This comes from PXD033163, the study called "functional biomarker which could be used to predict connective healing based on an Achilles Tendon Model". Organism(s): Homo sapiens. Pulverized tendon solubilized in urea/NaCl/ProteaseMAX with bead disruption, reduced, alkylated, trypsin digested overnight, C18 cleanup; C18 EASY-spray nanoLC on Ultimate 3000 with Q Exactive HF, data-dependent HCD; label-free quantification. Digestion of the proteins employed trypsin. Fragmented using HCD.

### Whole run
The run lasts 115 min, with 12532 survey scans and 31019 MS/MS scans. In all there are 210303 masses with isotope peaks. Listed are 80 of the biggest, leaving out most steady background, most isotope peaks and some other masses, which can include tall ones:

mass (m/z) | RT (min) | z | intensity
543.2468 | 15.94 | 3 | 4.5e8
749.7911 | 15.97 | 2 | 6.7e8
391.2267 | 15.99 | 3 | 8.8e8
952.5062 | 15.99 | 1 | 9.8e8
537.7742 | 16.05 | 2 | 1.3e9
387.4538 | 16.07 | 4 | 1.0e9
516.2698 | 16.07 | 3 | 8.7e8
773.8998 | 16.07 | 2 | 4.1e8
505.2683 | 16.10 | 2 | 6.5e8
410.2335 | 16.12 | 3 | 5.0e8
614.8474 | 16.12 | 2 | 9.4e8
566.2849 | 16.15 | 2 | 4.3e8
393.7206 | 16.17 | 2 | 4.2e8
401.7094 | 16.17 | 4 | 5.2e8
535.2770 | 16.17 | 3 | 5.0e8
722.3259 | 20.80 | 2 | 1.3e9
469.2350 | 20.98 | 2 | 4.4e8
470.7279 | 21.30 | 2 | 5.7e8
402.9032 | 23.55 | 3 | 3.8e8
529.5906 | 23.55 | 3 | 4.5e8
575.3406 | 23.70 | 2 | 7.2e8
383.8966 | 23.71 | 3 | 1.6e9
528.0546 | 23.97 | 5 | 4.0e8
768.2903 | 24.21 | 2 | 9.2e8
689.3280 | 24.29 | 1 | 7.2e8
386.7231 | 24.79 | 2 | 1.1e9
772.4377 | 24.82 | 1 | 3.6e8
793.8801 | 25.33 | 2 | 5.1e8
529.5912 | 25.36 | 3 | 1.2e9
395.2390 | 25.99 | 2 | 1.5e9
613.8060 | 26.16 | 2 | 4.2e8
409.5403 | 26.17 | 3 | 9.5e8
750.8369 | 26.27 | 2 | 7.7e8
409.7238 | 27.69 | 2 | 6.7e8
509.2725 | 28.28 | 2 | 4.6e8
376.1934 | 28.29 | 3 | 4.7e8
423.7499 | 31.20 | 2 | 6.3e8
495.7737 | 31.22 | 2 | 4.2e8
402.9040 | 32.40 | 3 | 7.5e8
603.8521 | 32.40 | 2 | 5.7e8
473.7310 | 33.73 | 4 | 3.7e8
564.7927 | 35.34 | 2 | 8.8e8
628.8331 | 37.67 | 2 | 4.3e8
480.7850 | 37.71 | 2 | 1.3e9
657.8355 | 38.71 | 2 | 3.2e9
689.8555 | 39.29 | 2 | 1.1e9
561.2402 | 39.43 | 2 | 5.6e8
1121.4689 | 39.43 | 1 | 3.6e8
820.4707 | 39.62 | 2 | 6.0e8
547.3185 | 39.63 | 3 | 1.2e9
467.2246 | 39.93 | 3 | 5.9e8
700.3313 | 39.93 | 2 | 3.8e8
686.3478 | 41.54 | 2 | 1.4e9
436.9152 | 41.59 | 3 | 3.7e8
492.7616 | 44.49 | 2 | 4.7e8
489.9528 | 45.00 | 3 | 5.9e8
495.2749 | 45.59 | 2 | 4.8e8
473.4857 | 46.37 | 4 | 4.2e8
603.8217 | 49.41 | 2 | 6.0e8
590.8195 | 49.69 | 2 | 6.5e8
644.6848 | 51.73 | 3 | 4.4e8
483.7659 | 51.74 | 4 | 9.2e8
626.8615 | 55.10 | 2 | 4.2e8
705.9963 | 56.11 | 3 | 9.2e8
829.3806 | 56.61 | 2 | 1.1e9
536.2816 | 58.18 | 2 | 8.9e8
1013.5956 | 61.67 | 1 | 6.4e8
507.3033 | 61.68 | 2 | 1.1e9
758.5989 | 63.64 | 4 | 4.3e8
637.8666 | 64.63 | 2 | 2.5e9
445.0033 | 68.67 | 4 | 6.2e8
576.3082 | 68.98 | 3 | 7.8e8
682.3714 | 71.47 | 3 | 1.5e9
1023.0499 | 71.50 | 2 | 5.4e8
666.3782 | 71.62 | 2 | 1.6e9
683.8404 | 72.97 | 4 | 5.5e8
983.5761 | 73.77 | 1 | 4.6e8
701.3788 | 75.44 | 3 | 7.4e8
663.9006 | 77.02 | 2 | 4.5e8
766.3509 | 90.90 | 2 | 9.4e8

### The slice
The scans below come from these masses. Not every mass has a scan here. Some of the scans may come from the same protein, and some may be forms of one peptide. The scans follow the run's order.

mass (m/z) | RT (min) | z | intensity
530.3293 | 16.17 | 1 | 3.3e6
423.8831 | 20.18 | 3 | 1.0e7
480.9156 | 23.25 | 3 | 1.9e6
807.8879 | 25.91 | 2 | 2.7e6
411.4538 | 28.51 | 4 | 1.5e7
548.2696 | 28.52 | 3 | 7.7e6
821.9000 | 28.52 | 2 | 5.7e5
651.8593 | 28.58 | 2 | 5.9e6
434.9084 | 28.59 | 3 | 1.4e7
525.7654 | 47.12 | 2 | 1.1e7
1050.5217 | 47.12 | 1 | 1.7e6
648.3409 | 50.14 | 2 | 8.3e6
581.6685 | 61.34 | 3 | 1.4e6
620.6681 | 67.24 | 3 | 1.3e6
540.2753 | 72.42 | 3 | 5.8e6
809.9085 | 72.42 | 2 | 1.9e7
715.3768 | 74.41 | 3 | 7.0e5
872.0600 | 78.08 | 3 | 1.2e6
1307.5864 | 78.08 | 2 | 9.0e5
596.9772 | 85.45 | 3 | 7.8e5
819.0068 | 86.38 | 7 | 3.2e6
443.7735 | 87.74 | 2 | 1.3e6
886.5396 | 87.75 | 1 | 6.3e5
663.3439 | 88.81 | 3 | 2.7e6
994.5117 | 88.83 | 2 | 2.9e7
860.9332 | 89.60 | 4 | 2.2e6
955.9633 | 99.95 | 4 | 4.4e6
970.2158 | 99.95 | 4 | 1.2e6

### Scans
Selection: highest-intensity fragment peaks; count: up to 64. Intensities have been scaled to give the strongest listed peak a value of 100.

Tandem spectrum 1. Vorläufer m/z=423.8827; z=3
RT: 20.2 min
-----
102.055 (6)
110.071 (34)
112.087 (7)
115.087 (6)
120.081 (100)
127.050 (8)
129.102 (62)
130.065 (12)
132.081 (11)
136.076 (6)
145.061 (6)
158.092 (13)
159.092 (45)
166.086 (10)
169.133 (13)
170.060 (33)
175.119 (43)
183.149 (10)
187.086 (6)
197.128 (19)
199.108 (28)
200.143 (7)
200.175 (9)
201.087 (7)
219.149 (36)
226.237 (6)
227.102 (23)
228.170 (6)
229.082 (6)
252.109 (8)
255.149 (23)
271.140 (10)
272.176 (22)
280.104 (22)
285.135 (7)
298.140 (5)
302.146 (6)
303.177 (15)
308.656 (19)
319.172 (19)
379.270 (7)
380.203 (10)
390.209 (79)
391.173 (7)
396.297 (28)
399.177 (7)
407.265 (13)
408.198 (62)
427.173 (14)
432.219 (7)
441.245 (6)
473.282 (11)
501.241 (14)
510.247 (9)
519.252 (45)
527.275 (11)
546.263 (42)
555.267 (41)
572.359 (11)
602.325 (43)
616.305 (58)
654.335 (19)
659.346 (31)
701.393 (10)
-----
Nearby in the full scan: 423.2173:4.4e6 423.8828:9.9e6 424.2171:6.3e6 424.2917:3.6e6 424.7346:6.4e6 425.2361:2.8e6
Peptide: (+57.02)-VNHFVPEAGSR
Probability: 65%
Protein: Collagen alpha-3(VI) chain (COL6A3, P12111), if the peptide is right
Peak assignments: 120.081 imm. F | 390.209 y4 | 129.102 a1 | 408.198 b3 | 616.305 y6 | 519.252 y5 | 175.119 y1 | 555.267 b4 | 110.071 imm. H | 199.108 internal-PE-CO | 227.102 internal-PE | 319.172 y3 | 197.128 internal-VP | 654.335 b5 | 308.656 y6++ | 501.241 y5-H2O | 158.092 y1-NH3 | 169.133 internal-VP-CO | 527.275 a4 | 271.140 b2 | 380.203 a3 | 252.109 internal-NH | 127.050 internal-GS-H2O | 399.177 internal-NHF | 112.087 imm. R-NH3 | 285.135 internal-HF | 201.087 internal-EA | 391.173 b3-NH3 | 102.055 imm. E | 145.061 internal-GS | 302.146 y3-NH3 | 298.140 internal-PEA

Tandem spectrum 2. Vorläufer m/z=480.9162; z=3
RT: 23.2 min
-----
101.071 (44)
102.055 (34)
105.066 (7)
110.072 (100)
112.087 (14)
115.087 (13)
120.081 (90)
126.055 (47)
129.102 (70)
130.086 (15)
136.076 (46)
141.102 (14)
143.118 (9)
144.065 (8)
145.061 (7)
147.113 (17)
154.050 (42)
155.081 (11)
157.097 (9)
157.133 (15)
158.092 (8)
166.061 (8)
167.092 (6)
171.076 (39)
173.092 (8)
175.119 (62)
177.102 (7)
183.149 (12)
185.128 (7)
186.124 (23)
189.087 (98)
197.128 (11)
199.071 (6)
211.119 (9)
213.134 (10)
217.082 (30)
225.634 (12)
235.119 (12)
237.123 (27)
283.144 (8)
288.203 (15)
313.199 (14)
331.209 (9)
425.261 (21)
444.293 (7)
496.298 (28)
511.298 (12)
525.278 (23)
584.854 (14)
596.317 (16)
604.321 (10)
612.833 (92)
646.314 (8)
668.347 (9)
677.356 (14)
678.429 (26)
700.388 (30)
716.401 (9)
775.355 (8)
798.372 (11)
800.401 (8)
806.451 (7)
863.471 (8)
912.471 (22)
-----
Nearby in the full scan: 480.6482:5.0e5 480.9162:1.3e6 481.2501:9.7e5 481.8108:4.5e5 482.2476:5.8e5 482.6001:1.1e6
Peptide: SEGVRPDGFAHIR
Probability: 99%
Protein: Collagen alpha-3(VI) chain (COL6A3, P12111)
Peak assignments: 110.072 imm. H | 189.087 a2 | 612.833 y11++ | 120.081 imm. F | 129.102 internal-GV-CO | 175.119 y1 | 102.055 imm. E | 700.388 y6 | 217.082 b2 | 496.298 y4 | 912.471 y8 | 425.261 y3 | 288.203 y2 | 313.199 internal-GVR | 677.356 y12++ | 112.087 imm. R-NH3 | 798.372 b8 | 213.134 y3++ | 604.321 y11-NH3++ | 668.347 y12-H2O++ | 157.097 internal-GV | 158.092 y1-NH3 | 199.071 b2-H2O

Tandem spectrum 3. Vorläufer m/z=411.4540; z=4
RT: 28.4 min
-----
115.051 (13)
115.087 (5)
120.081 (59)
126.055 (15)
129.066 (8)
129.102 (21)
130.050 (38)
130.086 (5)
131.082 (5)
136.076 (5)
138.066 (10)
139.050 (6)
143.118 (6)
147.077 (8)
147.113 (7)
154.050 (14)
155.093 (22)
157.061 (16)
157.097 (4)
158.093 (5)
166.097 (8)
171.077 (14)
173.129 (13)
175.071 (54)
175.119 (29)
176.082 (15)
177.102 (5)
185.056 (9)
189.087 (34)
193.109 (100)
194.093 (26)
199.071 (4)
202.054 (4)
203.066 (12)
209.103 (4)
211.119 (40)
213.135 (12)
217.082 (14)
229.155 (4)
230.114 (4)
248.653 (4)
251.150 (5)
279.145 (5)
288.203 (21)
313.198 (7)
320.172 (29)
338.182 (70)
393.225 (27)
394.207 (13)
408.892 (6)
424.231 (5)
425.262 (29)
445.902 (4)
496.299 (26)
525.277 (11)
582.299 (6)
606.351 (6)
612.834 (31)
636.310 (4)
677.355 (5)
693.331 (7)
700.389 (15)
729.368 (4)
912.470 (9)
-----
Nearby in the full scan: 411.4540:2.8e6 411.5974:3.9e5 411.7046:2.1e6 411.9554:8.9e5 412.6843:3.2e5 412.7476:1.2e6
Compared with scan 2, this peptide measures about 202.06 Da heavier. Shared peaks include scan 2's y2, y3, y3++, y4, y6, y8, y11++ and y12++.
Peptide: DSSEGVRPDGFAHIR
Probability: 99%
Protein: Collagen alpha-3(VI) chain (COL6A3, P12111)
Peak assignments: 120.081 imm. F | 175.071 a2 | 612.834 y11++ | 175.119 y1 | 425.262 y3 | 496.299 y4 | 288.203 y2 | 700.389 y6 | 203.066 b2 | 213.135 y3++ | 185.056 b2-H2O | 912.470 y8 | 313.198 internal-GVR | 408.892 y11+++ | 677.355 y12++ | 158.093 y1-NH3 | 248.653 y4++

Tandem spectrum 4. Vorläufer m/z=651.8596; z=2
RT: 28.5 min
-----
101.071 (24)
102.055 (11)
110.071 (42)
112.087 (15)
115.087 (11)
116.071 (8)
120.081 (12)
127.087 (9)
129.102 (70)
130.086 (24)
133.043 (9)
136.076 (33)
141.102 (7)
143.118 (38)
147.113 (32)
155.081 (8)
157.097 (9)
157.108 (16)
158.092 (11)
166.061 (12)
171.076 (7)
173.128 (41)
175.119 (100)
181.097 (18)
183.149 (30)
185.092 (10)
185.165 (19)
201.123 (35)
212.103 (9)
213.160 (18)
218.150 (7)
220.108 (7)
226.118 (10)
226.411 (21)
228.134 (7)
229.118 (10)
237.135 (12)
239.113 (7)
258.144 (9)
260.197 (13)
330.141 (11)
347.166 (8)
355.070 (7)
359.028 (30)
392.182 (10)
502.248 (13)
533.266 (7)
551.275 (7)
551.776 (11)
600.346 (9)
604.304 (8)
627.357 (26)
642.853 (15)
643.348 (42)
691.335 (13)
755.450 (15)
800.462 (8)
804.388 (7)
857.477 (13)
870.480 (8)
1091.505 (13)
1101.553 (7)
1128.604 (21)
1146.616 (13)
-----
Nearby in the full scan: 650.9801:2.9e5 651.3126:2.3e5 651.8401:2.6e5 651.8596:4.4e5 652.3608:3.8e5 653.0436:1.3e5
Peptide: RSSGIVSLGVGDR
Probability: 99%
Protein: Collagen alpha-3(VI) chain (COL6A3, P12111)
Peak assignments: 175.119 y1 | 643.348 parent-NH3++ | 1128.604 b12 | 157.108 y1-H2O | 112.087 imm. R-NH3 | 642.853 parent-H2O++ | 1146.616 y12 | 857.477 b9 | 158.092 y1-NH3 | 330.141 y3-NH3 | 600.346 b6 | 258.144 internal-SGI | 347.166 y3 | 800.462 b8

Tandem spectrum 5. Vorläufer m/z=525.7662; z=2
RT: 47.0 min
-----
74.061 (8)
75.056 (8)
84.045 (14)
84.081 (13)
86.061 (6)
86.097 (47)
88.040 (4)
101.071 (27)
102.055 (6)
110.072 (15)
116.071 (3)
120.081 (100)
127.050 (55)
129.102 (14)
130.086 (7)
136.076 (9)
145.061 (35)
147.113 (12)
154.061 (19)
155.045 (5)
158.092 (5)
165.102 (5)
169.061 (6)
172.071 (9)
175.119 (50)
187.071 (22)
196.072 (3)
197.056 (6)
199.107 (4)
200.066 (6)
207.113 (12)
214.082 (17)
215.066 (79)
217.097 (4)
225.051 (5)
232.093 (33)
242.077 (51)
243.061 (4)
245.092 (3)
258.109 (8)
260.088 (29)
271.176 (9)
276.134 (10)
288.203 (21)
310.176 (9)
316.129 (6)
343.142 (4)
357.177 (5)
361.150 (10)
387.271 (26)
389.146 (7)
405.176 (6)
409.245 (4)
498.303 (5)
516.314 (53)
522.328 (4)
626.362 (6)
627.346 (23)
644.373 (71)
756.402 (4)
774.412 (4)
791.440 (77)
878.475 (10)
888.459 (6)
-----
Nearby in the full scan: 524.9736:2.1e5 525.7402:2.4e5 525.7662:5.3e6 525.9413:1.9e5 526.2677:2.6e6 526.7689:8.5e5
Peptide: (+57.02)-DSFQEVLR
Probability: 85%
Could also be: D(+57.02)SFQEVLR - 5%
Protein: Collagen alpha-3(VI) chain (COL6A3, P12111)
Peak assignments (top candidate): 120.081 imm. F | 791.440 y6 | 644.373 y5 | 516.314 y4 | 242.077 b2-H2O | 175.119 y1 | 86.097 imm. L/I | 145.061 a1 | 232.093 a2 | 260.088 b2 | 101.071 imm. Q | 387.271 y3 | 627.346 y5-NH3 | 288.203 y2 | 84.045 imm. E-H2O | 276.134 internal-FQ | 878.475 y7 | 271.176 y2-NH3 | 258.109 internal-QE | 389.146 b3-H2O | 626.362 y5-H2O | 102.055 imm. E | 405.176 internal-FQE | 357.177 internal-QEV | 158.092 y1-NH3 | 498.303 y4-H2O | 88.040 imm. D | 774.412 y6-NH3

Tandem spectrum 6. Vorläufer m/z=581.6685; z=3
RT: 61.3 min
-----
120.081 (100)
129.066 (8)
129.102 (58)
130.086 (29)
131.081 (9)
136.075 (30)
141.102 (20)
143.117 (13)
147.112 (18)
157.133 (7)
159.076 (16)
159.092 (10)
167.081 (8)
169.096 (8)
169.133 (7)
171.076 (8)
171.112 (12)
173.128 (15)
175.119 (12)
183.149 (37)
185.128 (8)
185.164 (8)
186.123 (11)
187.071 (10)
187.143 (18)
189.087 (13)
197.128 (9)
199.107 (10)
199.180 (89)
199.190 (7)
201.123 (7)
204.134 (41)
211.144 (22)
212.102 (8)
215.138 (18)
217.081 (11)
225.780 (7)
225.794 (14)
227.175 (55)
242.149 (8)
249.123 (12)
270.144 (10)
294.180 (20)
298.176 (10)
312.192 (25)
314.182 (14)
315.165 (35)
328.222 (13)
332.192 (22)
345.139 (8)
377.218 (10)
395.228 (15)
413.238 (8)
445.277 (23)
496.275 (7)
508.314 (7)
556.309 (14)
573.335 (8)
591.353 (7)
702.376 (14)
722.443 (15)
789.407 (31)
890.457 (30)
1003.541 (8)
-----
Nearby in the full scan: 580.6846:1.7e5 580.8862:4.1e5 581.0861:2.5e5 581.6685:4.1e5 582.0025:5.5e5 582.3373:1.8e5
Peptide: none found

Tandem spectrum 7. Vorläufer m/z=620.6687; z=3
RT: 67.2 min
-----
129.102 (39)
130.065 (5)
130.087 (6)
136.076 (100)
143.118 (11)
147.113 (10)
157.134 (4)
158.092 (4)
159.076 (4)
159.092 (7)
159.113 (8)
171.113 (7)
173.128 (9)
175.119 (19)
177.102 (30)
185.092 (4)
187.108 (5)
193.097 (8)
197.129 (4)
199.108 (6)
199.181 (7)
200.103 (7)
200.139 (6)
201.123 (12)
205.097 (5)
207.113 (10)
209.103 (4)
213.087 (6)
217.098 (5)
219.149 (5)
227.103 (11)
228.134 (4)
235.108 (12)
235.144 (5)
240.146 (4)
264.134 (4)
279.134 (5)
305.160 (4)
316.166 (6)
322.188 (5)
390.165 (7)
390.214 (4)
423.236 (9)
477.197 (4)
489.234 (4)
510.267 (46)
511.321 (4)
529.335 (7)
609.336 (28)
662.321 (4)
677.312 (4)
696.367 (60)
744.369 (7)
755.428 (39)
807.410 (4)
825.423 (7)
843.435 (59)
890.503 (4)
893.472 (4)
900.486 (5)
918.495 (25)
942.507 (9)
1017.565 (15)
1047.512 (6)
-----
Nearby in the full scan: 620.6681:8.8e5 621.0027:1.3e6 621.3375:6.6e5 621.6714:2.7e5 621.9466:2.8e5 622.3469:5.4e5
Peptide: KISLSPEYVFSVSTFR
Probability: 99%
Protein: Collagen alpha-3(VI) chain (COL6A3, P12111)
Peak assignments: 136.076 imm. Y | 696.367 y6 | 843.435 y7 | 510.267 y4 | 755.428 b7 | 609.336 y5 | 918.495 b8 | 175.119 y1 | 1017.565 b9 | 201.123 internal-IS | 235.108 internal-FS | 227.103 internal-PE | 207.113 internal-FS-CO | 423.236 y3 | 942.507 y8 | 173.128 internal-IS-CO | 159.113 internal-SV-CO | 390.165 internal-PEY | 825.423 y7-H2O | 529.335 b5 | 199.108 internal-PE-CO | 187.108 internal-SV | 322.188 y2 | 900.486 b8-H2O | 217.098 internal-FS-H2O | 890.503 a8 | 305.160 y2-NH3 | 477.197 internal-SPEY | 511.321 b5-H2O | 158.092 y1-NH3 | 185.092 internal-SP | 489.234 internal-PEYV

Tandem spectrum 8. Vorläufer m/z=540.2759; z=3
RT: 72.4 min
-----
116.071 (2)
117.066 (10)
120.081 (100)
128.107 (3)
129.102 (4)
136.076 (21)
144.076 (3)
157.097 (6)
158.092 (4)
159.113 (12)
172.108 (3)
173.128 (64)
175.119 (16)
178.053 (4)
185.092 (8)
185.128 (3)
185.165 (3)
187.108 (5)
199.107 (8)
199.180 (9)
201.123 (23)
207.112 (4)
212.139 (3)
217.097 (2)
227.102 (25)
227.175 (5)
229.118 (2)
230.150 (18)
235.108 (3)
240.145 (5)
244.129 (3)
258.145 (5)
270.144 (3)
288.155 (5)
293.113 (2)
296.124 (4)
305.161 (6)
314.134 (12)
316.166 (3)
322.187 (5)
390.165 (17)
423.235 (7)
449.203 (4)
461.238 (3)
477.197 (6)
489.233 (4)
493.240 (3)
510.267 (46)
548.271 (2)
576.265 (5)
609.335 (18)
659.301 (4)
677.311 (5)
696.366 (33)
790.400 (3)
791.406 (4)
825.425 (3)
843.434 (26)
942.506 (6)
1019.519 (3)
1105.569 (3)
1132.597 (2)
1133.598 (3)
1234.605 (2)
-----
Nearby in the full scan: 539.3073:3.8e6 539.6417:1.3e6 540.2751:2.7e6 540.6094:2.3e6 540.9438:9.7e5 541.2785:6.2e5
Against scan 7, this peptide measures about 241.18 Da lighter. The peaks in common include that scan's y1, y2, y3, y4, y5, y6, y7 and y8. Moved by the same mass: that scan's b5 to 288.155 (b3 here), b8 to 677.311 (b6 here).
Peptide: SLSPEYVFSVSTFR
Probability: 99%
Protein: Collagen alpha-3(VI) chain (COL6A3, P12111)
Peak assignments: 120.081 imm. F | 173.128 a2 | 510.267 y4 | 696.366 y6 | 843.434 y7 | 227.102 internal-PE | 201.123 b2 | 136.076 imm. Y | 609.335 y5 | 390.165 internal-PEY | 175.119 y1 | 159.113 internal-SV-CO | 314.134 internal-SPE | 185.092 internal-SP | 199.107 internal-PE-CO | 423.235 y3 | 942.506 y8 | 157.097 internal-SP-CO | 477.197 internal-SPEY | 305.161 y2-NH3 | 322.187 y2 | 187.108 internal-SV | 677.311 b6 | 288.155 b3 | 158.092 y1-NH3 | 207.112 internal-FS-CO | 659.301 b6-H2O | 489.233 internal-PEYV | 296.124 internal-SPE-H2O | 1105.569 y9 | 235.108 internal-FS | 825.425 y7-H2O | 493.240 y4-NH3 | 270.144 b3-H2O | 293.113 internal-EY | 1234.605 y10 | 217.097 internal-FS-H2O

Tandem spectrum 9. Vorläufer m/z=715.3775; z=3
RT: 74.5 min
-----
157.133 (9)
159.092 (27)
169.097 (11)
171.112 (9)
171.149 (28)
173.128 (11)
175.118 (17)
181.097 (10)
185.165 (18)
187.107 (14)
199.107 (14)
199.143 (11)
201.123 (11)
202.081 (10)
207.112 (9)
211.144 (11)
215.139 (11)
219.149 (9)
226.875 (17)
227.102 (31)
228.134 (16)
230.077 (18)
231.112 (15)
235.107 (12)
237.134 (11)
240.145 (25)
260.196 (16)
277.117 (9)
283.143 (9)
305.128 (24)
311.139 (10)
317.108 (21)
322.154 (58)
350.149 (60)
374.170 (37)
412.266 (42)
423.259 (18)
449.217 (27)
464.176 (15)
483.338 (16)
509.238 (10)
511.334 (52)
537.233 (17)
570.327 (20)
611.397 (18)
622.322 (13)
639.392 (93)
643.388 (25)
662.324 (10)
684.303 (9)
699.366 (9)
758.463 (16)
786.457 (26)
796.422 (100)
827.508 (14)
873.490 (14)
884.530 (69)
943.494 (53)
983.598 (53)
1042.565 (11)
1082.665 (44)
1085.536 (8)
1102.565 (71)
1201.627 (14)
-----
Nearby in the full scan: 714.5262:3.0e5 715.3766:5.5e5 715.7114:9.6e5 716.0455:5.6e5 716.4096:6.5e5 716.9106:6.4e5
Peptide: RVGVVQFSNDVFPEFYLK
Probability: 99%
Protein: Collagen alpha-3(VI) chain (COL6A3, P12111)
Peak assignments: 796.422 y6 | 639.392 b6 | 1102.565 b10 | 943.494 y7 | 511.334 b5 | 412.266 b4 | 374.170 internal-FPE | 786.457 b7 | 317.108 internal-SND | 570.327 y4 | 423.259 y3 | 611.397 a6 | 537.233 internal-PEFY | 260.196 y2 | 758.463 a7 | 483.338 a5 | 464.176 internal-FSND | 873.490 b8 | 1201.627 b11 | 1042.565 y8 | 699.366 y5 | 1085.536 b10-NH3

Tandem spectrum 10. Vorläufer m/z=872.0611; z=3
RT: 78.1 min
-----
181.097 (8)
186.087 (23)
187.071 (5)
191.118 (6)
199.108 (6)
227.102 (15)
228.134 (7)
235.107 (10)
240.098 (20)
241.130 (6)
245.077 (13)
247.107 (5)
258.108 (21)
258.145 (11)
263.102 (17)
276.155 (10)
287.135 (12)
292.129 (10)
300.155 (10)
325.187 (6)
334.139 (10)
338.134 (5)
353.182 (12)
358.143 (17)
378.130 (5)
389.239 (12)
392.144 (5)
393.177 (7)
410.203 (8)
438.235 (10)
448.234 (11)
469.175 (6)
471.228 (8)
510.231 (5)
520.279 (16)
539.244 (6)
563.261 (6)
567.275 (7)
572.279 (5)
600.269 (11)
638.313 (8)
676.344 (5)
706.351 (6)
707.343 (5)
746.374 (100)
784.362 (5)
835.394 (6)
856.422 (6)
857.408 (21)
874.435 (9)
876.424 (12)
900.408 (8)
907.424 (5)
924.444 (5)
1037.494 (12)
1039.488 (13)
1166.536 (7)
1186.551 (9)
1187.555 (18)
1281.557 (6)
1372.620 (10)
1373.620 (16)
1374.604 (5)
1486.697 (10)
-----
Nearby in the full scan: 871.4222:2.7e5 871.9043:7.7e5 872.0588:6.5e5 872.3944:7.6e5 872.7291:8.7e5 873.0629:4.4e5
Peptide: ANTPSGPVEAFDFDEYQPEMLEK
Probability: 99%
Protein: Collagen alpha-3(VI) chain (COL6A3, P12111)
Peak assignments: 746.374 y6 | 186.087 b2 | 857.408 y7-NH3 | 358.143 internal-PEM | 263.102 internal-FD | 520.279 y4 | 227.102 internal-PE | 245.077 internal-DE | 389.239 y3 | 287.135 b3 | 1037.494 y8 | 258.145 y2-H2O | 600.269 internal-PEMLE | 292.129 internal-YQ | 235.107 internal-FD-CO | 438.235 internal-PSGPV | 276.155 y2 | 334.139 internal-AFD | 300.155 internal-VEA | 1186.551 b12 | 874.435 y7 | 471.228 internal-PEML | 181.097 internal-TP-H2O | 1166.536 y9 | 567.275 internal-PSGPVE | 706.351 b8-H2O | 1281.557 y10 | 856.422 y7-H2O | 835.394 b9-H2O | 199.108 internal-TP | 378.130 internal-DFD | 510.231 b6-H2O | 392.144 internal-FDE | 924.444 b10 | 707.343 b8-NH3 | 907.424 b10-NH3

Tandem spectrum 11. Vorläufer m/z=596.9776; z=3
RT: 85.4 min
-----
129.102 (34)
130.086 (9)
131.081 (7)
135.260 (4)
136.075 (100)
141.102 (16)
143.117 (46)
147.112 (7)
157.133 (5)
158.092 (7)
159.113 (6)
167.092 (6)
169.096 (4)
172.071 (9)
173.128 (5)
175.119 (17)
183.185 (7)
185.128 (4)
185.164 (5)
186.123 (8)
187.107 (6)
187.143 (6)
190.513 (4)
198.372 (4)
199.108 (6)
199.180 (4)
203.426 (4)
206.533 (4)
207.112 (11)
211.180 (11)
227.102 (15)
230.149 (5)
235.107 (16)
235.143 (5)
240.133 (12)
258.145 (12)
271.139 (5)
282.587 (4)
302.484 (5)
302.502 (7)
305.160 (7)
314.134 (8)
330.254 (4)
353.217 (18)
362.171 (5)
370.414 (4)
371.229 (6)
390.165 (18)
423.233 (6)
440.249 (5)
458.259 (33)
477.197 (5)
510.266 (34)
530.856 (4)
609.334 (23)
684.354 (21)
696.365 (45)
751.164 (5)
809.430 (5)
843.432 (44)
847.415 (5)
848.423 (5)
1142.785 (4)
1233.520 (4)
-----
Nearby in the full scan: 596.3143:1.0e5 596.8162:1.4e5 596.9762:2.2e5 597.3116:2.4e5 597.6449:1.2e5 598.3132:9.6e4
Compared with scan 7, this peptide measures about 71.07 Da lighter. The peaks in common include that scan's y1, y3, y4, y5, y6 and y7. Moved by the same mass: that scan's b5 to 458.259 (b4 here), b7 to 684.354 (b6 here), b8 to 847.415 (b7 here).
Peptide: (+57.02)-ISLSPEYVFSVSTFR
Probability: 70%
Protein: Collagen alpha-3(VI) chain (COL6A3, P12111), if the peptide is right
Peak assignments: 136.075 imm. Y | 143.117 a1 | 696.365 y6 | 843.432 y7 | 510.266 y4 | 458.259 b4 | 609.334 y5 | 684.354 b6 | 390.165 internal-PEY | 353.217 b3-H2O | 175.119 y1 | 235.107 internal-FS | 227.102 internal-PE | 258.145 b2 | 240.133 b2-H2O | 207.112 internal-FS-CO | 314.134 internal-SPE | 305.160 y2-NH3 | 158.092 y1-NH3 | 159.113 internal-SV-CO | 423.233 y3 | 371.229 b3 | 199.108 internal-PE-CO | 187.107 internal-SV | 440.249 b4-H2O | 477.197 internal-SPEY | 847.415 b7 | 230.149 a2 | 169.096 internal-SV-H2O

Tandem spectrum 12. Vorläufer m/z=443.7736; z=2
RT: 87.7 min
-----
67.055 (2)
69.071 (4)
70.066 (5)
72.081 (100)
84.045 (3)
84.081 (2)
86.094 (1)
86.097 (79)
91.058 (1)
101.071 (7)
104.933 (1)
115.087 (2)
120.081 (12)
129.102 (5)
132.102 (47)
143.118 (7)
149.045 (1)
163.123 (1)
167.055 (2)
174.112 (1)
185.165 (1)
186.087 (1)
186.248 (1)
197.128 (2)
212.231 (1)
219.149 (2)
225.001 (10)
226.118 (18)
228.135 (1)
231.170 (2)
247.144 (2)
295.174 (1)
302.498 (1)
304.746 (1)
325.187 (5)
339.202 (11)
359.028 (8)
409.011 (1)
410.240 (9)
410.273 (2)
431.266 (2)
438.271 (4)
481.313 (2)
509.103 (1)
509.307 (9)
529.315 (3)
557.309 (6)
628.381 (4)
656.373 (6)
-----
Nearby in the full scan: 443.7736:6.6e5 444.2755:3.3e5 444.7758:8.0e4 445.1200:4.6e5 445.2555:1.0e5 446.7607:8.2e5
Peptide: VPQIAFVI
Probability: 98%
Protein: Collagen alpha-3(VI) chain (COL6A3, P12111)
Peak assignments: 72.081 imm. V | 86.097 imm. L/I | 132.102 y1 | 226.118 internal-PQ | 120.081 imm. F | 339.202 internal-PQI | 509.307 b5 | 410.240 internal-PQIA | 101.071 imm. Q | 557.309 internal-PQIAF | 656.373 b6 | 70.066 imm. P | 325.187 b3 | 628.381 a6 | 438.271 b4 | 84.045 imm. Q-NH3 | 410.273 a4 | 481.313 a5 | 197.128 b2 | 231.170 y2 | 247.144 internal-FV | 431.266 y4-H2O | 219.149 internal-FV-CO

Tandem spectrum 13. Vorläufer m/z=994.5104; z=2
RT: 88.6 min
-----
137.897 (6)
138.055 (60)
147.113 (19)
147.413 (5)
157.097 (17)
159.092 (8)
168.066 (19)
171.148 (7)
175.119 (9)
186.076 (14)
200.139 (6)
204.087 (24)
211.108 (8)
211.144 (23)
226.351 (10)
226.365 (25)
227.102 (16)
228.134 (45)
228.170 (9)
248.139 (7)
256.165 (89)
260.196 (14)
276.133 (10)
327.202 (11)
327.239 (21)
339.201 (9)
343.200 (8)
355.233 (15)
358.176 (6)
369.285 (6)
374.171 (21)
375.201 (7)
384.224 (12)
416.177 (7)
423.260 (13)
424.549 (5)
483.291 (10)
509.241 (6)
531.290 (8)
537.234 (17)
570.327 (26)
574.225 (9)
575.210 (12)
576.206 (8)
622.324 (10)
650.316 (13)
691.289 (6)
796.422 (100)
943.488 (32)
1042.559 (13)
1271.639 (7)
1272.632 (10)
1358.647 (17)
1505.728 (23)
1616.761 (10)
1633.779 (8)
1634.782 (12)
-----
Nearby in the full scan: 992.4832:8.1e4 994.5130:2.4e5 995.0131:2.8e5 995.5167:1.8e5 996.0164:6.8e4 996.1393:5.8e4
Against scan 9, the neutral mass is about 156.10 Da lighter. Recurring here: that scan's y2, y3, y4, y6, y7 and y8. Moved by the same mass: that scan's b4 to 256.165 (b3 here), b5 to 355.233 (b4 here), b6 to 483.291 (b5 here).
Peptide: VGVVQFSNDVFPEFYLK
Probability: 99%
Protein: Collagen alpha-3(VI) chain (COL6A3, P12111)
Peak assignments: 796.422 y6 | 256.165 b3 | 228.134 internal-VQ | 943.488 y7 | 570.327 y4 | 1505.728 y12 | 327.239 a4 | 374.171 internal-FPE | 147.113 y1 | 1358.647 y11 | 537.234 internal-PEFY | 157.097 b2 | 227.102 internal-PE | 355.233 b4 | 260.196 y2 | 1042.559 y8 | 423.260 y3 | 650.316 internal-PEFYL | 384.224 internal-GVVQ | 1634.782 y13 isotope | 327.202 internal-VVQ | 276.133 internal-QF | 483.291 b5 | 1272.632 b12-NH3 | 1616.761 y13-NH3 | 228.170 a3 | 1633.779 y13 | 1271.639 y10 | 375.201 internal-VQF | 416.177 internal-SNDV | 248.139 internal-QF-CO | 200.139 internal-VQ-CO

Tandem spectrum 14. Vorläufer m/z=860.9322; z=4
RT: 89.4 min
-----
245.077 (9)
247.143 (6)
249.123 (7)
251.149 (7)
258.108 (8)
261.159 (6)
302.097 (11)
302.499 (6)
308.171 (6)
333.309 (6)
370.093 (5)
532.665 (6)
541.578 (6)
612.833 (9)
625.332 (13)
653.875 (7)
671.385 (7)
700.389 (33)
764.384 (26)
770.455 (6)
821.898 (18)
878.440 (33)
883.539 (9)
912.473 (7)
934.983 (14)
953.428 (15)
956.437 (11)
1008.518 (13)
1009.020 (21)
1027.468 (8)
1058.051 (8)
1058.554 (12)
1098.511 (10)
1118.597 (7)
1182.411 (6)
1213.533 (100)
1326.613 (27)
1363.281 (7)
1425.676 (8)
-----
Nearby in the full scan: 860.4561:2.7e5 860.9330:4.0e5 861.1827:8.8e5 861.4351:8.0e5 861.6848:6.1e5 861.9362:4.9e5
Against scan 3, this peptide measures about 1797.91 Da heavier. Recurring here: that scan's y6, y8 and y11++.
Peptide: YPPPAVESDAADIVFLIDSSEGVRPDGFAHIR
Probability: 85%
Protein: Collagen alpha-3(VI) chain (COL6A3, P12111)
Peak assignments: 1213.533 b12 | 700.389 y6 | 878.440 y16++ | 1326.613 b13 | 764.384 y14++ | 1009.020 y18++ isotope | 821.898 y15++ | 934.983 y17++ | 1008.518 y18++ | 625.332 b6 | 1058.554 y19++ isotope | 956.437 b9 | 1098.511 b11 | 612.833 y11++ | 1058.051 y19++ | 258.108 internal-DAA | 1027.468 b10 | 1425.676 b14 | 912.473 y8 | 251.149 internal-HI | 261.159 internal-FL | 247.143 internal-VF

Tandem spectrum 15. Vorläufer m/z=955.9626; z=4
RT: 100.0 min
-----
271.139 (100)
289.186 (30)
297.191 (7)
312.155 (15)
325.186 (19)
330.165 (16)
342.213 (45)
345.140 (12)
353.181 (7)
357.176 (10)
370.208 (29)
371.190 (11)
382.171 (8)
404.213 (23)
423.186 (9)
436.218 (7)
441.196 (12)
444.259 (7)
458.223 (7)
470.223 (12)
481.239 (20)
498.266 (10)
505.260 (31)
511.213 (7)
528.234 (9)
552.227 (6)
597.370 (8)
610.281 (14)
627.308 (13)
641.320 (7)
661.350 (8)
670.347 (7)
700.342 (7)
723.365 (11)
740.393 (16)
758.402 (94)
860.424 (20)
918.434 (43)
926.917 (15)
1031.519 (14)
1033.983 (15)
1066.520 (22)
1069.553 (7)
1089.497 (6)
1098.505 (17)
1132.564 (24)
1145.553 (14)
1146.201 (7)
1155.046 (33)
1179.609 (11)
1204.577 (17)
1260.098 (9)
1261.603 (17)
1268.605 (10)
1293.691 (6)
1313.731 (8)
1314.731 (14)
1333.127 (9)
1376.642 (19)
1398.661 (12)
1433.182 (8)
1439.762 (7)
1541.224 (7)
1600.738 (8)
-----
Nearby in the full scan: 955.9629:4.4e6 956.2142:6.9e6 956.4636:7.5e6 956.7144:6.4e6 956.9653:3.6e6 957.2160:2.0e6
Peptide: VGNVQELSELSEQVLETLHDAMHETLC(+57.02)PGVTDAAK
Probability: 99%
Protein: Collagen alpha-3(VI) chain (COL6A3, P12111)
Peak assignments: 271.139 b3 | 758.402 y8 | 342.213 a4 | 918.434 y9 | 1155.046 y21++ | 505.260 y5 | 289.186 y3 | 370.208 b4 | 1132.564 y11 | 404.213 y4 | 481.239 b5-NH3 | 1376.642 y25++ | 1098.505 y20++ | 1261.603 y12 | 1204.577 y22++ | 330.165 internal-ELS | 740.393 b7 | 926.917 y17++ | 312.155 internal-ELS-H2O | 1033.983 y19++ | 610.281 b6-NH3 | 1031.519 y10 | 627.308 b6 | 470.223 internal-PGVTD | 1398.661 y13 | 345.140 internal-SEQ | 371.190 y8-NH3++ | 723.365 b7-NH3 | 1268.605 y23++ | 357.176 internal-VQE | 498.266 b5 | 1260.098 y23-NH3++ | 1333.127 y24++ | 661.350 y7 | 1433.182 y26++ | 1600.738 y15 | 458.223 internal-QELS | 1069.553 b10 | 1541.224 y28++ | 353.181 b4-NH3 | 1089.497 y20-H2O++

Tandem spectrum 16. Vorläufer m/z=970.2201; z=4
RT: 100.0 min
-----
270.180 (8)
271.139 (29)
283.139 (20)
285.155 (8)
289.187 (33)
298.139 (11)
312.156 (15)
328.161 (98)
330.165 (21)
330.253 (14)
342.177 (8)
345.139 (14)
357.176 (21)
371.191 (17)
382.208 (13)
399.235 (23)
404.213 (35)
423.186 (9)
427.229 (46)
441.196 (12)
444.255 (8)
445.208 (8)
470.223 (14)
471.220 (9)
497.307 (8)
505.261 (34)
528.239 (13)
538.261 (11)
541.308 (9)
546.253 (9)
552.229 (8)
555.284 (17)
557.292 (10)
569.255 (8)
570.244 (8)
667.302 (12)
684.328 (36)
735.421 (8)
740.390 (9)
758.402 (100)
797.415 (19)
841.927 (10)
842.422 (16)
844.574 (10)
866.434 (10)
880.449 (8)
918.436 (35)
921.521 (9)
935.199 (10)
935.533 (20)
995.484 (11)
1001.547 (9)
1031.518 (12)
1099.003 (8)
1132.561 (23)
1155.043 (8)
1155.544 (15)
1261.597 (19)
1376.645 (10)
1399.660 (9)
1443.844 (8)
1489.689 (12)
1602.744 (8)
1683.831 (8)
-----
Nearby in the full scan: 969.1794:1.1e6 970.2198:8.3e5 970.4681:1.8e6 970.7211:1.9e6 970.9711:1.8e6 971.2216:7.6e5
Peptide: (+57.02)-VGNVQELSELSEQVLETLHDAMHETLC(+57.02)PGVTDAAK
Probability: 40%
Protein: Collagen alpha-3(VI) chain (COL6A3, P12111), if the peptide is right
Peak assignments: 758.402 y8 | 328.161 b3 | 427.229 b4 | 684.328 b6 | 404.213 y4 | 918.436 y9 | 505.261 y5 | 289.187 y3 | 271.139 internal-GNV | 1132.561 y11 | 399.235 a4 | 357.176 internal-VQE | 330.165 internal-ELS | 797.415 b7 | 1261.597 y12 | 371.191 y8-NH3++ | 555.284 b5 | 312.156 internal-ELS-H2O | 1155.544 y21++ isotope | 345.139 internal-SEQ | 470.223 internal-PGVTD | 1031.518 y10 | 667.302 b6-NH3 | 538.261 b5-NH3 | 995.484 b9-H2O | 866.434 b8-H2O | 1376.645 y25++ | 740.390 y8-H2O | 471.220 internal-NVQE | 1155.043 y21++ | 342.177 internal-NVQ

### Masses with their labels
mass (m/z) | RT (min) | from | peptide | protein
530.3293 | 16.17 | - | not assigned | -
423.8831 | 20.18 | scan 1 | (+57.02)-VNHFVPEAGSR (uncertain) | COL6A3, if the peptide is right
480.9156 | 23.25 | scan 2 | SEGVRPDGFAHIR | COL6A3
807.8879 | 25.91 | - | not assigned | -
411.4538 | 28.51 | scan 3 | DSSEGVRPDGFAHIR | COL6A3
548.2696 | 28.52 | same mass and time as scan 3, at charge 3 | DSSEGVRPDGFAHIR | COL6A3
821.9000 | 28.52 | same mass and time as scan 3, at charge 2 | DSSEGVRPDGFAHIR | COL6A3
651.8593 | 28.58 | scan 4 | RSSGIVSLGVGDR | COL6A3
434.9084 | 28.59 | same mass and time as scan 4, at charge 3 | RSSGIVSLGVGDR | COL6A3
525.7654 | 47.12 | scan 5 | (+57.02)-DSFQEVLR (site uncertain) | COL6A3
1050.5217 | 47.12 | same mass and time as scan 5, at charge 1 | (+57.02)-DSFQEVLR (site uncertain) | COL6A3
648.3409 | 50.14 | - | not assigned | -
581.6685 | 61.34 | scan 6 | not assigned | -
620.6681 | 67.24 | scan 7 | KISLSPEYVFSVSTFR | COL6A3
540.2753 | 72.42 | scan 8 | SLSPEYVFSVSTFR | COL6A3
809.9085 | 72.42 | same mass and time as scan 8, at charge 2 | SLSPEYVFSVSTFR | COL6A3
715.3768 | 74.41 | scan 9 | RVGVVQFSNDVFPEFYLK | COL6A3
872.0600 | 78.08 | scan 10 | ANTPSGPVEAFDFDEYQPEMLEK | COL6A3
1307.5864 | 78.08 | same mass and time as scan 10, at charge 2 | ANTPSGPVEAFDFDEYQPEMLEK | COL6A3
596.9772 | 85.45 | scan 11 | (+57.02)-ISLSPEYVFSVSTFR (uncertain) | COL6A3, if the peptide is right
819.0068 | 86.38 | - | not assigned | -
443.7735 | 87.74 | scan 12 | VPQIAFVI | COL6A3
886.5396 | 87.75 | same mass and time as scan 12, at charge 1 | VPQIAFVI | COL6A3
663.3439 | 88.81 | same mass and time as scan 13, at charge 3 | VGVVQFSNDVFPEFYLK | COL6A3
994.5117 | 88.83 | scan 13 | VGVVQFSNDVFPEFYLK | COL6A3
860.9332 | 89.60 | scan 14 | YPPPAVESDAADIVFLIDSSEGVRPDGFAHIR | COL6A3
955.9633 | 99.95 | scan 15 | VGNVQELSELSEQVLETLHDAMHETLC(+57.02)PGVTDAAK | COL6A3
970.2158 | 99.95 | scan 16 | (+57.02)-VGNVQELSELSEQVLETLHDAMHETLC(+57.02)PGVTDAAK (only a guess) | COL6A3, if the peptide is right

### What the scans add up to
- Scans 2, 3, 4, 5, 7, 8, 9, 10, 12, 13, 14 and 15: 12 peptides of Collagen alpha-3(VI) chain (COL6A3, P12111). These scans cover residues 1380-1395, 1425-1456, 1474-1491, 1564-1576, 1653-1660, 1743-1750, 1799-1833 and 1891-1913 of its 3177 residues. Scans 1, 11 and 16 may belong here too.